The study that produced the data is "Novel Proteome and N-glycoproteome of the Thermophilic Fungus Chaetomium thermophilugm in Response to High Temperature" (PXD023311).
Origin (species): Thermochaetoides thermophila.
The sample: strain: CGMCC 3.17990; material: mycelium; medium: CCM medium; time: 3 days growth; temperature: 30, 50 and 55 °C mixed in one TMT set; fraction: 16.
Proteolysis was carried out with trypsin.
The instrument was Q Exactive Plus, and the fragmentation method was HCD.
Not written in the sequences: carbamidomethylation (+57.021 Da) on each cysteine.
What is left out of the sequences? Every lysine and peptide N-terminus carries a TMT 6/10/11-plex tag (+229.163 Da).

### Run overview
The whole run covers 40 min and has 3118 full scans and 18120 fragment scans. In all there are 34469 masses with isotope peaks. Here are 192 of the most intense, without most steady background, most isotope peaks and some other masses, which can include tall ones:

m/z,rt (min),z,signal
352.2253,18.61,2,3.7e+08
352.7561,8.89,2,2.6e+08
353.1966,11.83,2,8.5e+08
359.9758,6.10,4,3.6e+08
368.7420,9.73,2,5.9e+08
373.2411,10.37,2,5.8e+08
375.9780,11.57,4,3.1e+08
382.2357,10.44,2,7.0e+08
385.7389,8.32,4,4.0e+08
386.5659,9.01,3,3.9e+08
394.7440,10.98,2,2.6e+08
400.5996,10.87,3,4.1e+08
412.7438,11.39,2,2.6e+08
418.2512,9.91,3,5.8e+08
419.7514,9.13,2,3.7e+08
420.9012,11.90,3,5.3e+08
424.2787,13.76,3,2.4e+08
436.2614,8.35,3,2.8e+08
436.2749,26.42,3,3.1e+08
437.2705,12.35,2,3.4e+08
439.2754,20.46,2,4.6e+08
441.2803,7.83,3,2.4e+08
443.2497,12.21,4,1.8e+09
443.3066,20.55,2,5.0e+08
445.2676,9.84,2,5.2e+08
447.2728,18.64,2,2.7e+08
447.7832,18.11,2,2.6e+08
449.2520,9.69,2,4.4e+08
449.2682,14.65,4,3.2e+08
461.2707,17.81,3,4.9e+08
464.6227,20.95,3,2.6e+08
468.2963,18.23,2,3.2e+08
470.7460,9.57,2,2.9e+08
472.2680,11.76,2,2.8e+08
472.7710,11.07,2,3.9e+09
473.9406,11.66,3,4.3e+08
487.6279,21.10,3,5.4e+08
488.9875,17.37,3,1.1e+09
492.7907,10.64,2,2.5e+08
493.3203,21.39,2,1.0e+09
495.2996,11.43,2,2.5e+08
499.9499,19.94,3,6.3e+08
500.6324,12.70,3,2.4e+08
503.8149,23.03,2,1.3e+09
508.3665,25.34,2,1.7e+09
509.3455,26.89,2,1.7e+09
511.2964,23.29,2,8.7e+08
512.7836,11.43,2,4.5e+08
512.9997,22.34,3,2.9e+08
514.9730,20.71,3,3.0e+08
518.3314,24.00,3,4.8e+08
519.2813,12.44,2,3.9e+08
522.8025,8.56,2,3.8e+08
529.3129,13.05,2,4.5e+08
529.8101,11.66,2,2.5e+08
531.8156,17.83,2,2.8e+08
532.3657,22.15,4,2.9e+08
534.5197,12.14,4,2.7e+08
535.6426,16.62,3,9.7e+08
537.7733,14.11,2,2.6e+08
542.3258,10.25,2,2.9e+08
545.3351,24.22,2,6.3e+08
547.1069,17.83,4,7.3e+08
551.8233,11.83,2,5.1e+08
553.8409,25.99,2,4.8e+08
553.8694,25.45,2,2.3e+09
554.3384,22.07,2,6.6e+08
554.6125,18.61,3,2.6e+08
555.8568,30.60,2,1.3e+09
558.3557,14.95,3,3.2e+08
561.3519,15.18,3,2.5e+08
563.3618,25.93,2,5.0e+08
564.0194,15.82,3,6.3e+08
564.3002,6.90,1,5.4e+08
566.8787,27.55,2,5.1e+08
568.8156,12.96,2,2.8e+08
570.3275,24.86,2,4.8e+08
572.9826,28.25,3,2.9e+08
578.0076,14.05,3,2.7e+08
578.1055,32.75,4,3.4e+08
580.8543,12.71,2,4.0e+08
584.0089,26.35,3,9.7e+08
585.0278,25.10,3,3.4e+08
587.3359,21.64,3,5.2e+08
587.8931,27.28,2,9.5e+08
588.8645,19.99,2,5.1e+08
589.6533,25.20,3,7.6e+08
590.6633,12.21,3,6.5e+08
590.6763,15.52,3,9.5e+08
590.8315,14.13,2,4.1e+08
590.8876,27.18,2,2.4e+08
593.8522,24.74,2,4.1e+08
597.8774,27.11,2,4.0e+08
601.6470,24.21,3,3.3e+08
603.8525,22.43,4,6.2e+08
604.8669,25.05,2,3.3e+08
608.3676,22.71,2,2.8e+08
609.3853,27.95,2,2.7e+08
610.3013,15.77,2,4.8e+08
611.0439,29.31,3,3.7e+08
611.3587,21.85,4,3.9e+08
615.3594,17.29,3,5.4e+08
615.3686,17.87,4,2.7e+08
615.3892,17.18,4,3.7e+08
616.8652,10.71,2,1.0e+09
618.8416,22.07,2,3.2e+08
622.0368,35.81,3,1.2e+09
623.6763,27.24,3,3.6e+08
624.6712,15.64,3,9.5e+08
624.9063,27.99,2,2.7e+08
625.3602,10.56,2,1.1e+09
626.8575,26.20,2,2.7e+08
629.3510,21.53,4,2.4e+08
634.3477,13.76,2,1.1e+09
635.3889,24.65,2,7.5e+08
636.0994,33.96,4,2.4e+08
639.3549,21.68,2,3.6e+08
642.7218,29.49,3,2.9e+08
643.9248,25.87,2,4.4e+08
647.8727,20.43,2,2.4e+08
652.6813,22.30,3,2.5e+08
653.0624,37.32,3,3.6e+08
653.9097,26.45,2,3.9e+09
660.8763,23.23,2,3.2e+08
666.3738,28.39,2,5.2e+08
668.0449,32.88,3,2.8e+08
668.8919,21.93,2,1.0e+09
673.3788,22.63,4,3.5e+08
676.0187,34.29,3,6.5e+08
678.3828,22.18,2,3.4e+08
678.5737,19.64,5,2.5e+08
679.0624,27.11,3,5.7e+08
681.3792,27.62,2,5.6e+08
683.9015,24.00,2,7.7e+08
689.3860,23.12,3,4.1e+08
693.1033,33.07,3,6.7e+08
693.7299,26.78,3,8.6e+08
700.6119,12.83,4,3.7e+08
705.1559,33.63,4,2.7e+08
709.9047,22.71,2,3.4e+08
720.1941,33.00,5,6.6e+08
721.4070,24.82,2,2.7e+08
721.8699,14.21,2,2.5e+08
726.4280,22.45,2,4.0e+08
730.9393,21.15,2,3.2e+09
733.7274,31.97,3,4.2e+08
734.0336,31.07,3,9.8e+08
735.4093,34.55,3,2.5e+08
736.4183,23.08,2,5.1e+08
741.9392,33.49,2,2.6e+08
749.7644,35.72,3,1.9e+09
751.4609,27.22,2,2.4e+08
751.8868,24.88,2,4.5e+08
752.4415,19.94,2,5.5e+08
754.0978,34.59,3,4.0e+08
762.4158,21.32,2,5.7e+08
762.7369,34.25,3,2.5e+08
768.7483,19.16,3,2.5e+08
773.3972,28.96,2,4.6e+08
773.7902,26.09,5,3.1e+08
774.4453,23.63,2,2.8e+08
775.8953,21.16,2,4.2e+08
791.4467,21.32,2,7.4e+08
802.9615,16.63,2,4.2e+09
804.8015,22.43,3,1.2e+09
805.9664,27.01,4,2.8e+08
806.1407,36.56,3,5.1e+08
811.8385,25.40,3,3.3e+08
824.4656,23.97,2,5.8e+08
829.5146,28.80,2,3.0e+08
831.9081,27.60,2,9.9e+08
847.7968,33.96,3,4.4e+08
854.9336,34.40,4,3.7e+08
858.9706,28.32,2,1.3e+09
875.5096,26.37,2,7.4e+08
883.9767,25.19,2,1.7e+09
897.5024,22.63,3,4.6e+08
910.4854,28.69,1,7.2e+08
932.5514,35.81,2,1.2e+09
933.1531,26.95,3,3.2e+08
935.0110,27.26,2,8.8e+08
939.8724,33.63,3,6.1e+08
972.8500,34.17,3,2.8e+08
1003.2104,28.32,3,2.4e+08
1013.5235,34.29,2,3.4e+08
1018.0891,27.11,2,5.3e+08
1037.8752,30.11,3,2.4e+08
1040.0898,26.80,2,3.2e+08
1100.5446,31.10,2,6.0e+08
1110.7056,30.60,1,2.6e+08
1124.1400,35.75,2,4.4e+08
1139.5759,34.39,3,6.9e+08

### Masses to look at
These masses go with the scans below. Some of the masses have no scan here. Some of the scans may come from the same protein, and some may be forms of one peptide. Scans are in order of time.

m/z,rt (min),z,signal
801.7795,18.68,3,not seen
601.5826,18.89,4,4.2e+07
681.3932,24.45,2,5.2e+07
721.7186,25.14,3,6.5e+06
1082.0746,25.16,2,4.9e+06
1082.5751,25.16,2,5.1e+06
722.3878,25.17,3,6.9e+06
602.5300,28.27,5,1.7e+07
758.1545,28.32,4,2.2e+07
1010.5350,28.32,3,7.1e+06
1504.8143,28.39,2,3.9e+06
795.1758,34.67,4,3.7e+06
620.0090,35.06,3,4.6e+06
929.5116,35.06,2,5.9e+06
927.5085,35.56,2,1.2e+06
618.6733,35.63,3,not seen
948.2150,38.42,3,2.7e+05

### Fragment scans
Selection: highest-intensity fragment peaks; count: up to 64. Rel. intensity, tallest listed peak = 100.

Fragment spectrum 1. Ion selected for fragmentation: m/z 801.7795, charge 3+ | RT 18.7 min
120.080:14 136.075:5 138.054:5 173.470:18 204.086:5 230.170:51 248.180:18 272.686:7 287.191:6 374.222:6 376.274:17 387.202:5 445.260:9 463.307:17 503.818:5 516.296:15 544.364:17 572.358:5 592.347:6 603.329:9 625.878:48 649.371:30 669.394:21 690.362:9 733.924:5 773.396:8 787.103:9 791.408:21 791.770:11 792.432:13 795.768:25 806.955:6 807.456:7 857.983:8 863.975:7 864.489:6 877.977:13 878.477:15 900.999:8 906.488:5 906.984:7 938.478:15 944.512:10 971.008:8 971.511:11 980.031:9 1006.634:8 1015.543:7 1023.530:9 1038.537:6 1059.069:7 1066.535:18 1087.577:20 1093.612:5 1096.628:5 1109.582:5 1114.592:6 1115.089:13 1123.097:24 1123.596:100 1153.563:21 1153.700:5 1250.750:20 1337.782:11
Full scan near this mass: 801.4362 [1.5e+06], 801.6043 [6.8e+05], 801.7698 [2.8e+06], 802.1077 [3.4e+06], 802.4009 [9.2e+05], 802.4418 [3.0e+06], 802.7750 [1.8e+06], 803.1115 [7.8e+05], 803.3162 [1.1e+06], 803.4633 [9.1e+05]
Best candidate: GSAASSTFQSPFKGESK - very likely
From: Cytochrome b-c1 complex subunit Rieske, mitochondrial (CTHT_0036520, G0S7E0, Chaetomium thermophilum)
Annotation:
120.080,F immonium
230.170,cleaved tag
287.191,b1+
374.222,b2+
376.274,y1+
445.260,b3+
463.307,y2+
503.818,y5++
516.296,b4+
592.347,y3+
603.329,b5+
625.878,y7++
649.371,y4+
669.394,y8++
690.362,b6+
773.396,b7-H2O+
791.408,b7+
795.768,precursor-H2O+++
806.955,y10++
807.456,y10++ isotope
877.977,b13++
878.477,b13++ isotope
900.999,y12++
906.488,b14++
906.984,b14++ isotope
938.478,b8+
944.512,y13++
971.008,b15++
971.511,y14-NH3++
980.031,y14++
1006.634,y5+
1015.543,y15++
1038.537,a9+
1059.069,y16++
1066.535,b9+
1153.563,b10+
1153.700,y6+
1250.750,y7+
1337.782,y8+

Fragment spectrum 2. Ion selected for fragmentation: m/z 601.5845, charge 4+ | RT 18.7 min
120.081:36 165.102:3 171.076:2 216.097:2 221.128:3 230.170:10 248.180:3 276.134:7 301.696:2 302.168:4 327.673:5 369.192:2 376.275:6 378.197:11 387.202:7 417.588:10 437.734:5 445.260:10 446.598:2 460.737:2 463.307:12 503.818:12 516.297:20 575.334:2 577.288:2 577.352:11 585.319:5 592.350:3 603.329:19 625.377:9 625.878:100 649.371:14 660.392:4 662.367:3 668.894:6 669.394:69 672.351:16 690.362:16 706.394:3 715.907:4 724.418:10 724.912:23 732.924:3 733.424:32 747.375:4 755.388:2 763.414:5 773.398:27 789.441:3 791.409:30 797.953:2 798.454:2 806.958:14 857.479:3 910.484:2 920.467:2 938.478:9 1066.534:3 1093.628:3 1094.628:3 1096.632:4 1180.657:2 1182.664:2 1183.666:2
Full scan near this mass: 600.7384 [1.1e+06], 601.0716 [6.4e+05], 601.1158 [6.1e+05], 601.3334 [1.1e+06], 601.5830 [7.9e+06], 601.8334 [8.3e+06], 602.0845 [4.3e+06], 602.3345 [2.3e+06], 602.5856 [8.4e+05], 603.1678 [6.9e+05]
Same neutral mass as scan 1, at another charge and at about the same time. Shared peaks include scan 1's y1+, y2+, y3+, y4+, y5++, y7++, y8++ and y10++.
Best candidate: GSAASSTFQSPFKGESK - near certain
From: Cytochrome b-c1 complex subunit Rieske, mitochondrial (CTHT_0036520, G0S7E0, Chaetomium thermophilum)
Annotation:
120.081,F immonium
216.097,internal-QS
230.170,cleaved tag
276.134,internal-FQ
376.275,y1+
417.588,y7+++
445.260,b3+
446.598,y8+++
463.307,y2+
503.818,y5++
516.297,b4+
575.334,a5+
577.352,y6++
585.319,b5-H2O+
592.350,y3+
603.329,b5+
625.878,y7++
649.371,y4+
660.392,y8-H2O++
662.367,a6+
669.394,y8++
672.351,b6-H2O+
690.362,b6+
724.418,y9-H2O++
724.912,y9-NH3++
733.424,y9++
763.414,a7+
773.398,b7-H2O+
791.409,b7+
797.953,y10-H2O++
798.454,y10-H2O++ isotope
806.958,y10++
857.479,y11++
910.484,a8+
920.467,b8-H2O+
938.478,b8+
1066.534,b9+

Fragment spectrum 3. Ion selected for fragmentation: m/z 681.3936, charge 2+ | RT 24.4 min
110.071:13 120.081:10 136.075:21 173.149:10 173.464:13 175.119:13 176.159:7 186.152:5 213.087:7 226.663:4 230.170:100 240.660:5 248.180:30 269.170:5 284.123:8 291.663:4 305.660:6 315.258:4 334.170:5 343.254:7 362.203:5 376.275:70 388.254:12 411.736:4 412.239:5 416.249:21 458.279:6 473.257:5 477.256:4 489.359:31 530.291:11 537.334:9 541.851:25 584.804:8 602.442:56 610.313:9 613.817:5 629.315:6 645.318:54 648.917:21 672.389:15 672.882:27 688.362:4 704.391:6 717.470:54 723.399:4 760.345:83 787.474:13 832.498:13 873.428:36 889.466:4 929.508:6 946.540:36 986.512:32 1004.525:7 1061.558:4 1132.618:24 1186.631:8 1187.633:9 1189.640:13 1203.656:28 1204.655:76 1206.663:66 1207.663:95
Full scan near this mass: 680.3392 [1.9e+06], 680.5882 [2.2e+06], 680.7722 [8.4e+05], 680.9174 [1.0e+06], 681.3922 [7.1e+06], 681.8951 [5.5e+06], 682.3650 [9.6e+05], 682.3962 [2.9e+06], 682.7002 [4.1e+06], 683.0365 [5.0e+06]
Best candidate: WNDDIIK - near certain
From: 6,7-dimethyl-8-ribityllumazine synthase (CTHT_0010210, G0S0J2, Chaetomium thermophilum)
Annotation:
230.170,cleaved tag
376.275,y1+
388.254,a1+
416.249,b1+
489.359,y2+
530.291,b2+
602.442,y3+
645.318,b3+
672.389,precursor-H2O++
672.882,precursor-NH3++
717.470,y4+
760.345,b4+
832.498,y5+
873.428,b5+
929.508,y6-NH3+
946.540,y6+
986.512,b6+

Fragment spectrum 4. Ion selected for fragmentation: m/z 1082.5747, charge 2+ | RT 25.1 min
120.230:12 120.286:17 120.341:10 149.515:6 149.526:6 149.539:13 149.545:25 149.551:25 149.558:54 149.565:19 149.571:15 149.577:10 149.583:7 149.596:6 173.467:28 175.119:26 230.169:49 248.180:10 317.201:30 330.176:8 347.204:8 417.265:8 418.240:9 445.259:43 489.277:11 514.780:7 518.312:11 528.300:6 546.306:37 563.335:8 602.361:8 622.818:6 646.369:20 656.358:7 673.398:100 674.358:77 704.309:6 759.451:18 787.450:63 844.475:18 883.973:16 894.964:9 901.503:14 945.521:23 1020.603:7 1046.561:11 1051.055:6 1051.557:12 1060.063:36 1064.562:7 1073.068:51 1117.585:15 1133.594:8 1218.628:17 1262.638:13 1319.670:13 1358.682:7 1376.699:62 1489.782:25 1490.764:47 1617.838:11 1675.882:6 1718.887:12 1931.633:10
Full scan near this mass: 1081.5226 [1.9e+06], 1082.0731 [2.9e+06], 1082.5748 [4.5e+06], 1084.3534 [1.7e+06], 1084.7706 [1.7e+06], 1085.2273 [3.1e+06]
Best candidate: SQTQIGTTSELDALAATAR picked at isotope +1 - near certain
From: ML-like domain-containing protein (CTHT_0047380, G0S9W1, Chaetomium thermophilum)
Annotation:
175.119,y1+
230.169,cleaved tag
317.201,b1+
330.176,y3-NH3+
347.204,y3+
417.265,a2+
418.240,y4+
445.259,b2+
489.277,y5+
518.312,a3+
528.300,b3-H2O+
546.306,b3+
602.361,y6+
646.369,a4+
656.358,b4-H2O+
673.398,y7+
674.358,b4+
759.451,a5+
787.450,b5+
844.475,b6+
901.503,y9+
945.521,b7+
1046.561,b8+
1073.068,precursor-H2O++
1117.585,y11+
1133.594,b9+
1218.628,y12+
1262.638,b10+
1319.670,y13+
1376.699,y14+
1489.782,y15+
1490.764,b12+
1617.838,y16+
1718.887,y17+

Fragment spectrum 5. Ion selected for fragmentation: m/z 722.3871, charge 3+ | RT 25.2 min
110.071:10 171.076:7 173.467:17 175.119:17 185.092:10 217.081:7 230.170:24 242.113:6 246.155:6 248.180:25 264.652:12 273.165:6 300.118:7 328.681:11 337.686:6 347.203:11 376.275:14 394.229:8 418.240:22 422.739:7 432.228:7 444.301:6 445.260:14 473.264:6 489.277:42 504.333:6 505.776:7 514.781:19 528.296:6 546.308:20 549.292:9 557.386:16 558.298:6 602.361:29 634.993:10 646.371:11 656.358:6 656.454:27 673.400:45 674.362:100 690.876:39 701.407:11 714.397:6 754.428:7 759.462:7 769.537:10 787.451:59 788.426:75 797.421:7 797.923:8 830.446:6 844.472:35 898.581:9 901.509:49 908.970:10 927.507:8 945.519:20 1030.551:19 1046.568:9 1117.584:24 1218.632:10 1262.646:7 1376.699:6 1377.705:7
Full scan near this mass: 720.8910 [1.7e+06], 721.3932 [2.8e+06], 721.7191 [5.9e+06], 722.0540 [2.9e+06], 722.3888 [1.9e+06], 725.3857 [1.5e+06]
Best candidate: SQTQIGTTSELDALAATAR picked at isotope +2 - near certain
From: ML-like domain-containing protein (CTHT_0047380, G0S9W1, Chaetomium thermophilum)
Annotation:
175.119,y1+
217.081,internal-SE
230.170,cleaved tag
246.155,y2+
347.203,y3+
418.240,y4+
445.260,b2+
489.277,y5+
528.296,b3-H2O+
546.308,b3+
602.361,y6+
646.371,a4+
656.358,b4-H2O+
673.400,y7+
674.362,b4+
787.451,b5+
788.426,y8+
844.472,b6+
901.509,y9+
927.507,b7-H2O+
945.519,b7+
1030.551,y10+
1046.568,b8+
1117.584,y11+
1218.632,y12+
1262.646,b10+
1376.699,y14+
1377.705,y14+ isotope

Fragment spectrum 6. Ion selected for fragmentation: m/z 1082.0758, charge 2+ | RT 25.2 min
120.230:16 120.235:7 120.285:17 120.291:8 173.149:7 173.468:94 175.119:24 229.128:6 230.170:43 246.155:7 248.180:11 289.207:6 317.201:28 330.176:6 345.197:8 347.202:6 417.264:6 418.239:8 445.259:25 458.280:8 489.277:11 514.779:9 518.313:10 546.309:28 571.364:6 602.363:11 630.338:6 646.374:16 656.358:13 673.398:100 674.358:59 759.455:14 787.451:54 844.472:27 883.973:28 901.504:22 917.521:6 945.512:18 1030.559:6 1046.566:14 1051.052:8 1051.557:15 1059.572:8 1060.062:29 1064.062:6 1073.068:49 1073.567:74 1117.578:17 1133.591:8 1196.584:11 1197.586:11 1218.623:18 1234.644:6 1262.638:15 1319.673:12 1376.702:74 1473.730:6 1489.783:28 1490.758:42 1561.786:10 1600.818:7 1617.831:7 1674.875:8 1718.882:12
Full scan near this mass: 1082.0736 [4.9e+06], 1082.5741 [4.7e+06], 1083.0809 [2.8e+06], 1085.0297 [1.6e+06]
Best candidate: SQTQIGTTSELDALAATAR - near certain
From: ML-like domain-containing protein (CTHT_0047380, G0S9W1, Chaetomium thermophilum)
Annotation:
175.119,y1+
229.128,y2-NH3+
230.170,cleaved tag
246.155,y2+
289.207,a1+
317.201,b1+
330.176,y3-NH3+
347.202,y3+
417.264,a2+
418.239,y4+
445.259,b2+
489.277,y5+
518.313,a3+
546.309,b3+
602.363,y6+
646.374,a4+
656.358,b4-H2O+
673.398,y7+
674.358,b4+
759.455,a5+
787.451,b5+
844.472,b6+
901.504,y9+
917.521,a7+
945.512,b7+
1030.559,y10+
1046.566,b8+
1073.068,precursor-H2O++
1073.567,precursor-NH3++
1117.578,y11+
1133.591,b9+
1218.623,y12+
1234.644,a10+
1262.638,b10+
1319.673,y13+
1376.702,y14+
1473.730,b12-NH3+
1489.783,y15+
1490.758,b12+
1561.786,b13+
1600.818,y16-NH3+
1617.831,y16+
1674.875,b14+
1718.882,y17+

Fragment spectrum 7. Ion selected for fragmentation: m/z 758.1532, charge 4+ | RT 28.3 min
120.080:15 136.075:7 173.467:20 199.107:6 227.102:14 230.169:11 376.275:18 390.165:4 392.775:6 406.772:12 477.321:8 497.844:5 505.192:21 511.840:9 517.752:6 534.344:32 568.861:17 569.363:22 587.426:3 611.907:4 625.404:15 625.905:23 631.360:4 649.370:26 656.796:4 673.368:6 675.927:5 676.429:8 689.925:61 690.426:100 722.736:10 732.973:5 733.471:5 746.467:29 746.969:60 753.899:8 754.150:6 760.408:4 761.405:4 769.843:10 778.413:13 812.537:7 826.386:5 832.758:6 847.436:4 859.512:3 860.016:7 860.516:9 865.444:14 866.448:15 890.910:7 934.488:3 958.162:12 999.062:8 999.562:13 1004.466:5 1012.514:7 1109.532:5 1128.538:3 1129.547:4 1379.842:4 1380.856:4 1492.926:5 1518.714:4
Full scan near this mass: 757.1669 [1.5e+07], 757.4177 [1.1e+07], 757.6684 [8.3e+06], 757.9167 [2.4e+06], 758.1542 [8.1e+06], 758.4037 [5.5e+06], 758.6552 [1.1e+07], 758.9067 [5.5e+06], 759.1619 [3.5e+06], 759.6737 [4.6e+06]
Best candidate: KGPAPLNLEIPEYDFSEDGTK + a sodium ion in place of a proton (+21.982 Da) (site open) - very likely
From: Cytochrome b-c1 complex subunit Rieske, mitochondrial (CTHT_0036520, G0S7E0, Chaetomium thermophilum)
Annotation:
120.080,F immonium
136.075,Y immonium
199.107,internal-PE-CO
227.102,internal-PE
230.169,cleaved tag
376.275,y1+
390.165,internal-PEY
406.772,b4++
477.321,y2+
511.840,b6++
534.344,y3+
568.861,b7++
569.363,b7++ isotope
587.426,b1+
625.404,b8++
631.360,y4-H2O+
649.370,y4+
656.796,y9++
689.925,b9++
690.426,b9++ isotope
746.467,b10++
753.899,precursor-NH3++++
754.150,precursor-NH3++++ isotope
760.408,y5-H2O+
769.843,y11++
778.413,y5+
812.537,b4+
826.386,y12++
847.436,y6-H2O+
859.512,b12++
865.444,y6+
866.448,y6+ isotope
890.910,y13++
1004.466,y15++
1012.514,y7+
1109.532,y17++

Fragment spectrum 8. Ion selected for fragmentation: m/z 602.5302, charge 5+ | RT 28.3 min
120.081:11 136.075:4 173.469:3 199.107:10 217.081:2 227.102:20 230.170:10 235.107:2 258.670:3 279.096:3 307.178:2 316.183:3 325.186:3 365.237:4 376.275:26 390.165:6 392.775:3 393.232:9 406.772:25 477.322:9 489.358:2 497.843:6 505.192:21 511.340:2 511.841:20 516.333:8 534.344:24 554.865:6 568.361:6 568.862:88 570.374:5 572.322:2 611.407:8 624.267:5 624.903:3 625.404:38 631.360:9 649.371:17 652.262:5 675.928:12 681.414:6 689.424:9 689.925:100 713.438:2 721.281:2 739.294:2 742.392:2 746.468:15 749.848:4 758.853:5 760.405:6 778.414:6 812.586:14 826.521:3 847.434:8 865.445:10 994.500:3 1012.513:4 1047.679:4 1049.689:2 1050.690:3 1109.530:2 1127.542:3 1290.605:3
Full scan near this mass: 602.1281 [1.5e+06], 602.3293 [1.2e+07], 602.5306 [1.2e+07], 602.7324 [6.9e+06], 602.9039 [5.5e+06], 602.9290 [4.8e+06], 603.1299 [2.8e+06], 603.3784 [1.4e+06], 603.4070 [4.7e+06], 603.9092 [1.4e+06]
Best candidate: KGPAPLNLEIPEYDFSEDGTK picked at isotope +1 - near certain
From: Cytochrome b-c1 complex subunit Rieske, mitochondrial (CTHT_0036520, G0S7E0, Chaetomium thermophilum)
Annotation:
120.081,F immonium
136.075,Y immonium
199.107,internal-PE-CO
217.081,internal-SE
227.102,internal-PE
230.170,cleaved tag
235.107,internal-FS
258.670,y3-H2O++
279.096,internal-YD
316.183,y4-H2O++
325.186,y4++
376.275,y1+
390.165,internal-PEY
406.772,b4++
477.322,y2+
505.192,internal-PEYD
511.841,b6++
516.333,y3-H2O+
534.344,y3+
568.862,b7++
625.404,b8++
631.360,y4-H2O+
649.371,y4+
652.262,internal-PEYDF
681.414,b9-NH3++
689.925,b9++
739.294,internal-PEYDFS
746.468,b10++
749.848,y11-H2O++
758.853,y11++
760.405,y5-H2O+
778.414,y5+
847.434,y6-H2O+
865.445,y6+
994.500,y7-H2O+
1012.513,y7+
1109.530,y8-H2O+
1127.542,y8+
1290.605,y9+

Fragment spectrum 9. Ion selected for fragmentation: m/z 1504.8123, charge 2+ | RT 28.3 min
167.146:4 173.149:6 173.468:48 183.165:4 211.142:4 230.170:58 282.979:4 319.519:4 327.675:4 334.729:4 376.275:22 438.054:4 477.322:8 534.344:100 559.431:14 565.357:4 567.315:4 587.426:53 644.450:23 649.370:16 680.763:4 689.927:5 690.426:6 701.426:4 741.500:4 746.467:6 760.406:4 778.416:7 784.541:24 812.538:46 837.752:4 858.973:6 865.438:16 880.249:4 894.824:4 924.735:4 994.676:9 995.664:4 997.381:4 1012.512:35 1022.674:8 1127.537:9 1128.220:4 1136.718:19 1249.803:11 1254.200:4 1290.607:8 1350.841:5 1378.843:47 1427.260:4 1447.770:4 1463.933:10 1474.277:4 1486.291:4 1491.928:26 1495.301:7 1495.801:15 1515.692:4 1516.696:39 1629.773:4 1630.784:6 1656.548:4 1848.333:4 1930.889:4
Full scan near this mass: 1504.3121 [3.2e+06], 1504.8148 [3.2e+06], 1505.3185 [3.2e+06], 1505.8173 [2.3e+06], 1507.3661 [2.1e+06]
Best candidate: KGPAPLNLEIPEYDFSEDGTK picked at isotope +1 - near certain
From: Cytochrome b-c1 complex subunit Rieske, mitochondrial (CTHT_0036520, G0S7E0, Chaetomium thermophilum)
Annotation:
211.142,internal-PL
230.170,cleaved tag
376.275,y1+
477.322,y2+
534.344,y3+
559.431,a1+
567.315,internal-PLNLE
587.426,b1+
644.450,b2+
649.370,y4+
741.500,b3+
746.467,b10++
760.406,y5-H2O+
778.416,y5+
784.541,a4+
812.538,b4+
865.438,y6+
994.676,a6+
1012.512,y7+
1022.674,b6+
1127.537,y8+
1136.718,b7+
1249.803,b8+
1290.607,y9+
1350.841,a9+
1378.843,b9+
1463.933,a10+
1491.928,b10+
1495.301,precursor-H2O++
1495.801,precursor-NH3++
1516.696,y11+
1629.773,y12+
1630.784,y12+ isotope

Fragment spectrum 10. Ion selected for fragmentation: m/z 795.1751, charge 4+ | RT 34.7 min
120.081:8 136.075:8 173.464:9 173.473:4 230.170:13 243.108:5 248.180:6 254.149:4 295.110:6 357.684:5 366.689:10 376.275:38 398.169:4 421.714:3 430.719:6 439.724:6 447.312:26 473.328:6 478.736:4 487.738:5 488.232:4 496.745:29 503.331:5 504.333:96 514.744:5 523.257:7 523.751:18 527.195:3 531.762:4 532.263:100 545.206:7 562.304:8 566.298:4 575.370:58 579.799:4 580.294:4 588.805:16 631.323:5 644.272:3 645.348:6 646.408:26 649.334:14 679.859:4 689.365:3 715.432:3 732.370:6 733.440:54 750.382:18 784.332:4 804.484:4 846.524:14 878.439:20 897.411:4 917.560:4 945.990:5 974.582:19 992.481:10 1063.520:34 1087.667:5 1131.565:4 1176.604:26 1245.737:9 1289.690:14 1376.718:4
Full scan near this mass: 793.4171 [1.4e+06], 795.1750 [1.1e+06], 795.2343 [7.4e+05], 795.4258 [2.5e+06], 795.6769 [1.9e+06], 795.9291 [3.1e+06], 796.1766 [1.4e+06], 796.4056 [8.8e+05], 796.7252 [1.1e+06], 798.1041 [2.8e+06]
Best candidate: TSGSSTQNALISYFM(+15.99)VGTLGAISAAGAK - near certain
From: Cytochrome b-c1 complex subunit Rieske, mitochondrial (CTHT_0036520, G0S7E0, Chaetomium thermophilum)
Annotation:
120.081,F immonium
136.075,Y immonium
230.170,cleaved tag
243.108,internal-QN
295.110,internal-FM(+15.99)
376.275,y1+
398.169,internal-SYF
447.312,y2+
504.333,y3+
545.206,internal-SYFM(+15.99)
562.304,b4+
575.370,y4+
631.323,b5-H2O+
646.408,y5+
649.334,b5+
715.432,y6-H2O+
732.370,b6-H2O+
733.440,y6+
750.382,b6+
846.524,y7+
878.439,b7+
917.560,y8+
974.582,y9+
992.481,b8+
1063.520,b9+
1087.667,y10+
1176.604,b10+
1245.737,y12+
1289.690,b11+
1376.718,b12+

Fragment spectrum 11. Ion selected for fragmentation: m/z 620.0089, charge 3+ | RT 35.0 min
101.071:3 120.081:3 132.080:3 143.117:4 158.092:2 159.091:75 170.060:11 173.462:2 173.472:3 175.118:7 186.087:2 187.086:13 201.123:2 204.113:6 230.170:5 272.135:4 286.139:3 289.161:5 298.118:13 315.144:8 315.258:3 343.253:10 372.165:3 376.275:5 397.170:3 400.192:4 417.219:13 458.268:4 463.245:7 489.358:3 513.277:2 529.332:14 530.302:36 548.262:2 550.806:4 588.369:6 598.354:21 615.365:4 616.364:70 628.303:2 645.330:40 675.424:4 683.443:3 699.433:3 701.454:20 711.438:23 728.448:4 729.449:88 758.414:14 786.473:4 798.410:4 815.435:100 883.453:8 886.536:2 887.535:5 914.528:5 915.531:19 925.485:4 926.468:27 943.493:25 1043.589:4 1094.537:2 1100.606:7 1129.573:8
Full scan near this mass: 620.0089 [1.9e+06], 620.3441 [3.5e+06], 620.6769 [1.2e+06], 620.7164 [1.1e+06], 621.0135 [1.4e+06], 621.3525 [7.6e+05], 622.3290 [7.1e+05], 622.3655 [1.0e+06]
Best candidate: LWSIWQGLDIQNR - near certain
From: Tyrosinase copper-binding domain-containing protein (CTHT_0047000, G0S9S6, Chaetomium thermophilum)
Annotation:
101.071,Q immonium
158.092,y1-NH3+
159.091,W immonium
175.118,y1+
186.087,internal-QG
201.123,internal-SI
230.170,cleaved tag
272.135,y2-NH3+
286.139,internal-GLD
289.161,y2+
315.144,internal-WQ
315.258,a1+
343.253,b1+
372.165,internal-WQG
400.192,y3-NH3+
417.219,y3+
463.245,y8-H2O++
513.277,y4-NH3+
529.332,b2+
530.302,y4+
588.369,a3+
598.354,b3-H2O+
616.364,b3+
628.303,y5-NH3+
645.330,y5+
701.454,a4+
711.438,b4-H2O+
729.449,b4+
758.414,y6+
798.410,y7-NH3+
815.435,y7+
887.535,a5+
915.531,b5+
925.485,y8-H2O+
926.468,y8-NH3+
943.493,y8+
1043.589,b6+
1100.606,b7+
1129.573,y9+

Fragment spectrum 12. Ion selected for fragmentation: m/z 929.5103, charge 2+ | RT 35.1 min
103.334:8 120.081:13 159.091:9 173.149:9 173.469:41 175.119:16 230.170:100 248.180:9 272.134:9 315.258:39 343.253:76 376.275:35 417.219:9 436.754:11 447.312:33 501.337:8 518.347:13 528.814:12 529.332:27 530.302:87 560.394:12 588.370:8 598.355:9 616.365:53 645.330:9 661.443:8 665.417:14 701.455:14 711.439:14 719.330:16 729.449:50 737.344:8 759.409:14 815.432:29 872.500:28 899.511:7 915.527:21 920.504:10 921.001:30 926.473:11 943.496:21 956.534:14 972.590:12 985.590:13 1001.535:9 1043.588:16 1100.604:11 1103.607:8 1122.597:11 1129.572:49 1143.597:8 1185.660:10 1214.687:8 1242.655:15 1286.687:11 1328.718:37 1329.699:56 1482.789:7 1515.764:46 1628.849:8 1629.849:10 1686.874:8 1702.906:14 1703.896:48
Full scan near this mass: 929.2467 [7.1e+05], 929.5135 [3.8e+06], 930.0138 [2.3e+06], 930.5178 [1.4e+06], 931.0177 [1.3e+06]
Same neutral mass as scan 11, in a different charge state and at about the same time. Recurring here: that scan's b7+, y1+, y3+, y4+, y5+, y7+, y8+ and y9+.
Best candidate: LWSIWQGLDIQNR - near certain
From: Tyrosinase copper-binding domain-containing protein (CTHT_0047000, G0S9S6, Chaetomium thermophilum)
Annotation:
159.091,W immonium
175.119,y1+
230.170,cleaved tag
272.134,y2-NH3+
315.258,a1+
343.253,b1+
417.219,y3+
501.337,a2+
529.332,b2+
530.302,y4+
588.370,a3+
598.355,b3-H2O+
616.365,b3+
645.330,y5+
701.455,a4+
711.439,b4-H2O+
729.449,b4+
815.432,y7+
915.527,b5+
920.504,precursor-H2O++
921.001,precursor-NH3++
926.473,y8-NH3+
943.496,y8+
1043.588,b6+
1100.604,b7+
1129.572,y9+
1242.655,y10+
1328.718,b9+
1329.699,y11+
1515.764,y12+

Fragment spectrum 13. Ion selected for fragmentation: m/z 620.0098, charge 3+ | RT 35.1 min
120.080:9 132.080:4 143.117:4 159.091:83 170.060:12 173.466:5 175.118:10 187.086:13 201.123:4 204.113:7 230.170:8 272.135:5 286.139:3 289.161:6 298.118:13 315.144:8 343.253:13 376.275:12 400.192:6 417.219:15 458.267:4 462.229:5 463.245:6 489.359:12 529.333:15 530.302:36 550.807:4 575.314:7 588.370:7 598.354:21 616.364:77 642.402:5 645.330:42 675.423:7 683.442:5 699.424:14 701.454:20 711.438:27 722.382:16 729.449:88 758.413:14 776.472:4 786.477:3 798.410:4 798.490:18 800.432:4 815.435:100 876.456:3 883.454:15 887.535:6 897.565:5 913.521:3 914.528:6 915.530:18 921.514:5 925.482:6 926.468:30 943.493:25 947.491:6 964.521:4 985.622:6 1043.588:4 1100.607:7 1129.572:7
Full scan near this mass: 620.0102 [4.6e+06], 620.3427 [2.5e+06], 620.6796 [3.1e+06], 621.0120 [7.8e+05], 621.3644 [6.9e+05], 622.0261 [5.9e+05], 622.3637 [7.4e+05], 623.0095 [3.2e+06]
Same neutral mass as scan 12, in a different charge state and at about the same time. The peaks in common include that scan's b7+, y1+, y3+, y4+, y5+, y7+, y8+ and y9+.
Best candidate: LWSIWQGLDIQNR - near certain
From: Tyrosinase copper-binding domain-containing protein (CTHT_0047000, G0S9S6, Chaetomium thermophilum)
Annotation:
159.091,W immonium
175.118,y1+
201.123,internal-SI
230.170,cleaved tag
272.135,y2-NH3+
286.139,internal-GLD
289.161,y2+
315.144,internal-WQ
343.253,b1+
400.192,y3-NH3+
417.219,y3+
463.245,y8-H2O++
529.333,b2+
530.302,y4+
588.370,a3+
598.354,b3-H2O+
616.364,b3+
645.330,y5+
701.454,a4+
711.438,b4-H2O+
729.449,b4+
758.413,y6+
798.410,y7-NH3+
815.435,y7+
887.535,a5+
915.530,b5+
925.482,y8-H2O+
926.468,y8-NH3+
943.493,y8+
1043.588,b6+
1100.607,b7+
1129.572,y9+

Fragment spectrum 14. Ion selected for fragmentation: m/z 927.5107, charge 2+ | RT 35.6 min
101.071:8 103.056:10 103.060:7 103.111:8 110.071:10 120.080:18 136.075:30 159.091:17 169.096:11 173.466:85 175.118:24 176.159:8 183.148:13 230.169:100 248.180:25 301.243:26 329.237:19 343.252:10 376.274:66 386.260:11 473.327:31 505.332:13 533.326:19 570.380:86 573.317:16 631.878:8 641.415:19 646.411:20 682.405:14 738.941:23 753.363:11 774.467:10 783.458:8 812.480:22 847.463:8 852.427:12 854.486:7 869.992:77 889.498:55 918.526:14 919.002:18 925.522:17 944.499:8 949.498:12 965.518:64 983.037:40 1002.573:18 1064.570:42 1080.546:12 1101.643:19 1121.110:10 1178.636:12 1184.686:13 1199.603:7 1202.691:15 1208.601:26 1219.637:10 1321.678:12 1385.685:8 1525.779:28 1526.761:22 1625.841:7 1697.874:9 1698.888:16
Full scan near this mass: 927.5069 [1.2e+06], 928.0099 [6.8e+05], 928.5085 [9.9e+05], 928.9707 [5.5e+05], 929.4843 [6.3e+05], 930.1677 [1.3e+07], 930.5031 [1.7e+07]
Best candidate: VGFIQDIVTWYQR - near certain
From: ML-like domain-containing protein (CTHT_0047380, G0S9W1, Chaetomium thermophilum)
Annotation:
101.071,Q immonium
120.080,F immonium
136.075,Y immonium
159.091,W immonium
175.118,y1+
230.169,cleaved tag
301.243,a1+
329.237,b1+
386.260,b2+
505.332,a3+
533.326,b3+
646.411,b4+
753.363,y5+
774.467,b5+
852.427,y6+
889.498,b6+
919.002,precursor-NH3++
965.518,y7+
1002.573,b7+
1080.546,y8+
1101.643,b8+
1184.686,b9-H2O+
1202.691,b9+
1208.601,y9+
1321.678,y10+
1525.779,y12+

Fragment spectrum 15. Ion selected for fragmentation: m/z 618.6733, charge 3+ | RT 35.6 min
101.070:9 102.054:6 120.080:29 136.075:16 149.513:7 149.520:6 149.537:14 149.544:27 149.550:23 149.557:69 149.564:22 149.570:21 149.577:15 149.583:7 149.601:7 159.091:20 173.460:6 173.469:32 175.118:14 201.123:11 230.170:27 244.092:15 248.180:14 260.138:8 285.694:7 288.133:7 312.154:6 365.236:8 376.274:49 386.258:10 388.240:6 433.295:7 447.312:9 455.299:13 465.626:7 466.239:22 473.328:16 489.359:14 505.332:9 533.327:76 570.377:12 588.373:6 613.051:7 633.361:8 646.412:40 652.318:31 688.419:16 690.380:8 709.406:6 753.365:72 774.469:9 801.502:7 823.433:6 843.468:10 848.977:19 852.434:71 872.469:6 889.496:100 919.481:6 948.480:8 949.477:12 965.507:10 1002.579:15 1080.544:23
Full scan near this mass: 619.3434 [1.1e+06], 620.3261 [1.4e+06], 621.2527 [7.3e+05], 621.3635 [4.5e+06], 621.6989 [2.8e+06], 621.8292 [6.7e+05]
The same neutral mass as scan 14, in a different charge state and at about the same time. Shared peaks include scan 14's b4+, b5+, b6+, b7+, y1+, y5+, y6+ and y8+.
Best candidate: VGFIQDIVTWYQR - near certain
From: ML-like domain-containing protein (CTHT_0047380, G0S9W1, Chaetomium thermophilum)
Annotation:
101.070,Q immonium
120.080,F immonium
136.075,Y immonium
159.091,W immonium
175.118,y1+
201.123,internal-VT
230.170,cleaved tag
244.092,internal-QD
260.138,internal-TW-CO
288.133,internal-TW
386.258,b2+
466.239,y3+
505.332,a3+
533.327,b3+
646.412,b4+
652.318,y4+
753.365,y5+
774.469,b5+
852.434,y6+
872.469,b6-NH3+
889.496,b6+
1002.579,b7+
1080.544,y8+

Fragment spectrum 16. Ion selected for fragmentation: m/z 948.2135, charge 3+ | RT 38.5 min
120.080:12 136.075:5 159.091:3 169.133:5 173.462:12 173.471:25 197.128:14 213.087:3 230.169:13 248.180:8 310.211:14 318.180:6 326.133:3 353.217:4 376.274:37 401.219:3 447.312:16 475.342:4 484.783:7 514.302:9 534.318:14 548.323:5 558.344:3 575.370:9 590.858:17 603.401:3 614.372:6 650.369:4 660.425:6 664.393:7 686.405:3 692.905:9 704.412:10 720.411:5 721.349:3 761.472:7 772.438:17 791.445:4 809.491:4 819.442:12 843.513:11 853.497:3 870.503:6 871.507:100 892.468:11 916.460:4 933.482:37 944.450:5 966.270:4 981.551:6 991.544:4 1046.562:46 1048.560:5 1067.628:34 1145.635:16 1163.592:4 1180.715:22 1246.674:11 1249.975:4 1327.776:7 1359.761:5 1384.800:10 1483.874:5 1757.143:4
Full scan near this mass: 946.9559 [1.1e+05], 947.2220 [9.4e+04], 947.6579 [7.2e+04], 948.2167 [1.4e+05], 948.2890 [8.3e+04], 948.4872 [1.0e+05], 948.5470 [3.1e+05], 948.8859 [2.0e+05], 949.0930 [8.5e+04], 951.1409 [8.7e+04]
Best candidate: VGLDTGVPVIFGVLTVLNDEQAK - near certain
From: 6,7-dimethyl-8-ribityllumazine synthase (CTHT_0010210, G0S0J2, Chaetomium thermophilum)
Annotation:
120.080,F immonium
169.133,internal-VP-CO
197.128,internal-VP
230.169,cleaved tag
310.211,internal-PVI
318.180,internal-IFG
353.217,internal-GVPV
376.274,y1+
401.219,y5-H2O++
447.312,y2+
514.302,internal-PVIFG
558.344,y3-NH3+
575.370,y3+
614.372,b4+
686.405,y4-H2O+
704.412,y4+
772.438,b6+
819.442,y5+
843.513,a7+
853.497,b7-H2O+
871.507,b7+
916.460,y6-NH3+
933.482,y6+
1046.562,y7+
1067.628,b9+
1145.635,y8+
1180.715,b10+
1246.674,y9+
1327.776,b11+
1359.761,y10+
1384.800,b12+
1483.874,b13+

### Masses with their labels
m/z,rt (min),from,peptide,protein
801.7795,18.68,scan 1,GSAASSTFQSPFKGESK,"Cytochrome b-c1 complex subunit Rieske, mitochondrial (G0S7E0)"
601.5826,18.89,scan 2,GSAASSTFQSPFKGESK,"Cytochrome b-c1 complex subunit Rieske, mitochondrial (G0S7E0)"
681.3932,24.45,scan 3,WNDDIIK,"6,7-dimethyl-8-ribityllumazine synthase (G0S0J2)"
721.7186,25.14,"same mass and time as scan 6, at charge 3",SQTQIGTTSELDALAATAR,ML-like domain-containing protein (G0S9W1)
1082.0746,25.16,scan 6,SQTQIGTTSELDALAATAR,ML-like domain-containing protein (G0S9W1)
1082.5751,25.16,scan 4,SQTQIGTTSELDALAATAR picked at isotope +1,ML-like domain-containing protein (G0S9W1)
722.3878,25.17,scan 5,SQTQIGTTSELDALAATAR picked at isotope +2,ML-like domain-containing protein (G0S9W1)
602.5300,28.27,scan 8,KGPAPLNLEIPEYDFSEDGTK picked at isotope +1,"Cytochrome b-c1 complex subunit Rieske, mitochondrial (G0S7E0)"
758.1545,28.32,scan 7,KGPAPLNLEIPEYDFSEDGTK with a sodium ion in place of a proton (+21.982 Da); the site is not settled,"Cytochrome b-c1 complex subunit Rieske, mitochondrial (G0S7E0)"
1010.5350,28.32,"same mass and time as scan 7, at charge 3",KGPAPLNLEIPEYDFSEDGTK with a sodium ion in place of a proton (+21.982 Da) (unlocalised),"Cytochrome b-c1 complex subunit Rieske, mitochondrial (G0S7E0)"
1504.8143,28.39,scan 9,KGPAPLNLEIPEYDFSEDGTK picked at isotope +1,"Cytochrome b-c1 complex subunit Rieske, mitochondrial (G0S7E0)"
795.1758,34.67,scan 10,TSGSSTQNALISYFM(+15.99)VGTLGAISAAGAK,"Cytochrome b-c1 complex subunit Rieske, mitochondrial (G0S7E0)"
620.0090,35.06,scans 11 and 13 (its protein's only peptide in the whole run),LWSIWQGLDIQNR,Tyrosinase copper-binding domain-containing protein (G0S9S6) (rests on one peptide)
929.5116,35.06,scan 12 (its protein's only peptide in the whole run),LWSIWQGLDIQNR,Tyrosinase copper-binding domain-containing protein (G0S9S6) (rests on one peptide)
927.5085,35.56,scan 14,VGFIQDIVTWYQR,ML-like domain-containing protein (G0S9W1)
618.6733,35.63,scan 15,VGFIQDIVTWYQR,ML-like domain-containing protein (G0S9W1)
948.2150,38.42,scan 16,VGLDTGVPVIFGVLTVLNDEQAK,"6,7-dimethyl-8-ribityllumazine synthase (G0S0J2)"

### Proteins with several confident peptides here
- Scans 1, 2, 7, 8, 9 and 10: 3 peptides of Cytochrome b-c1 complex subunit Rieske, mitochondrial (CTHT_0036520, G0S7E0, Chaetomium thermophilum). These scans cover residues 35-51, 63-90 and 211-231 of its 235 residues.
- Scans 3 and 16: 2 peptides of 6,7-dimethyl-8-ribityllumazine synthase (CTHT_0010210, G0S0J2, Chaetomium thermophilum). These scans cover residues 25-31 and 145-167 of its 206 residues.
- Scans 4, 5, 6, 14 and 15: 2 peptides of ML-like domain-containing protein (CTHT_0047380, G0S9W1, Chaetomium thermophilum). These scans cover residues 245-257 and 617-635 of its 763 residues.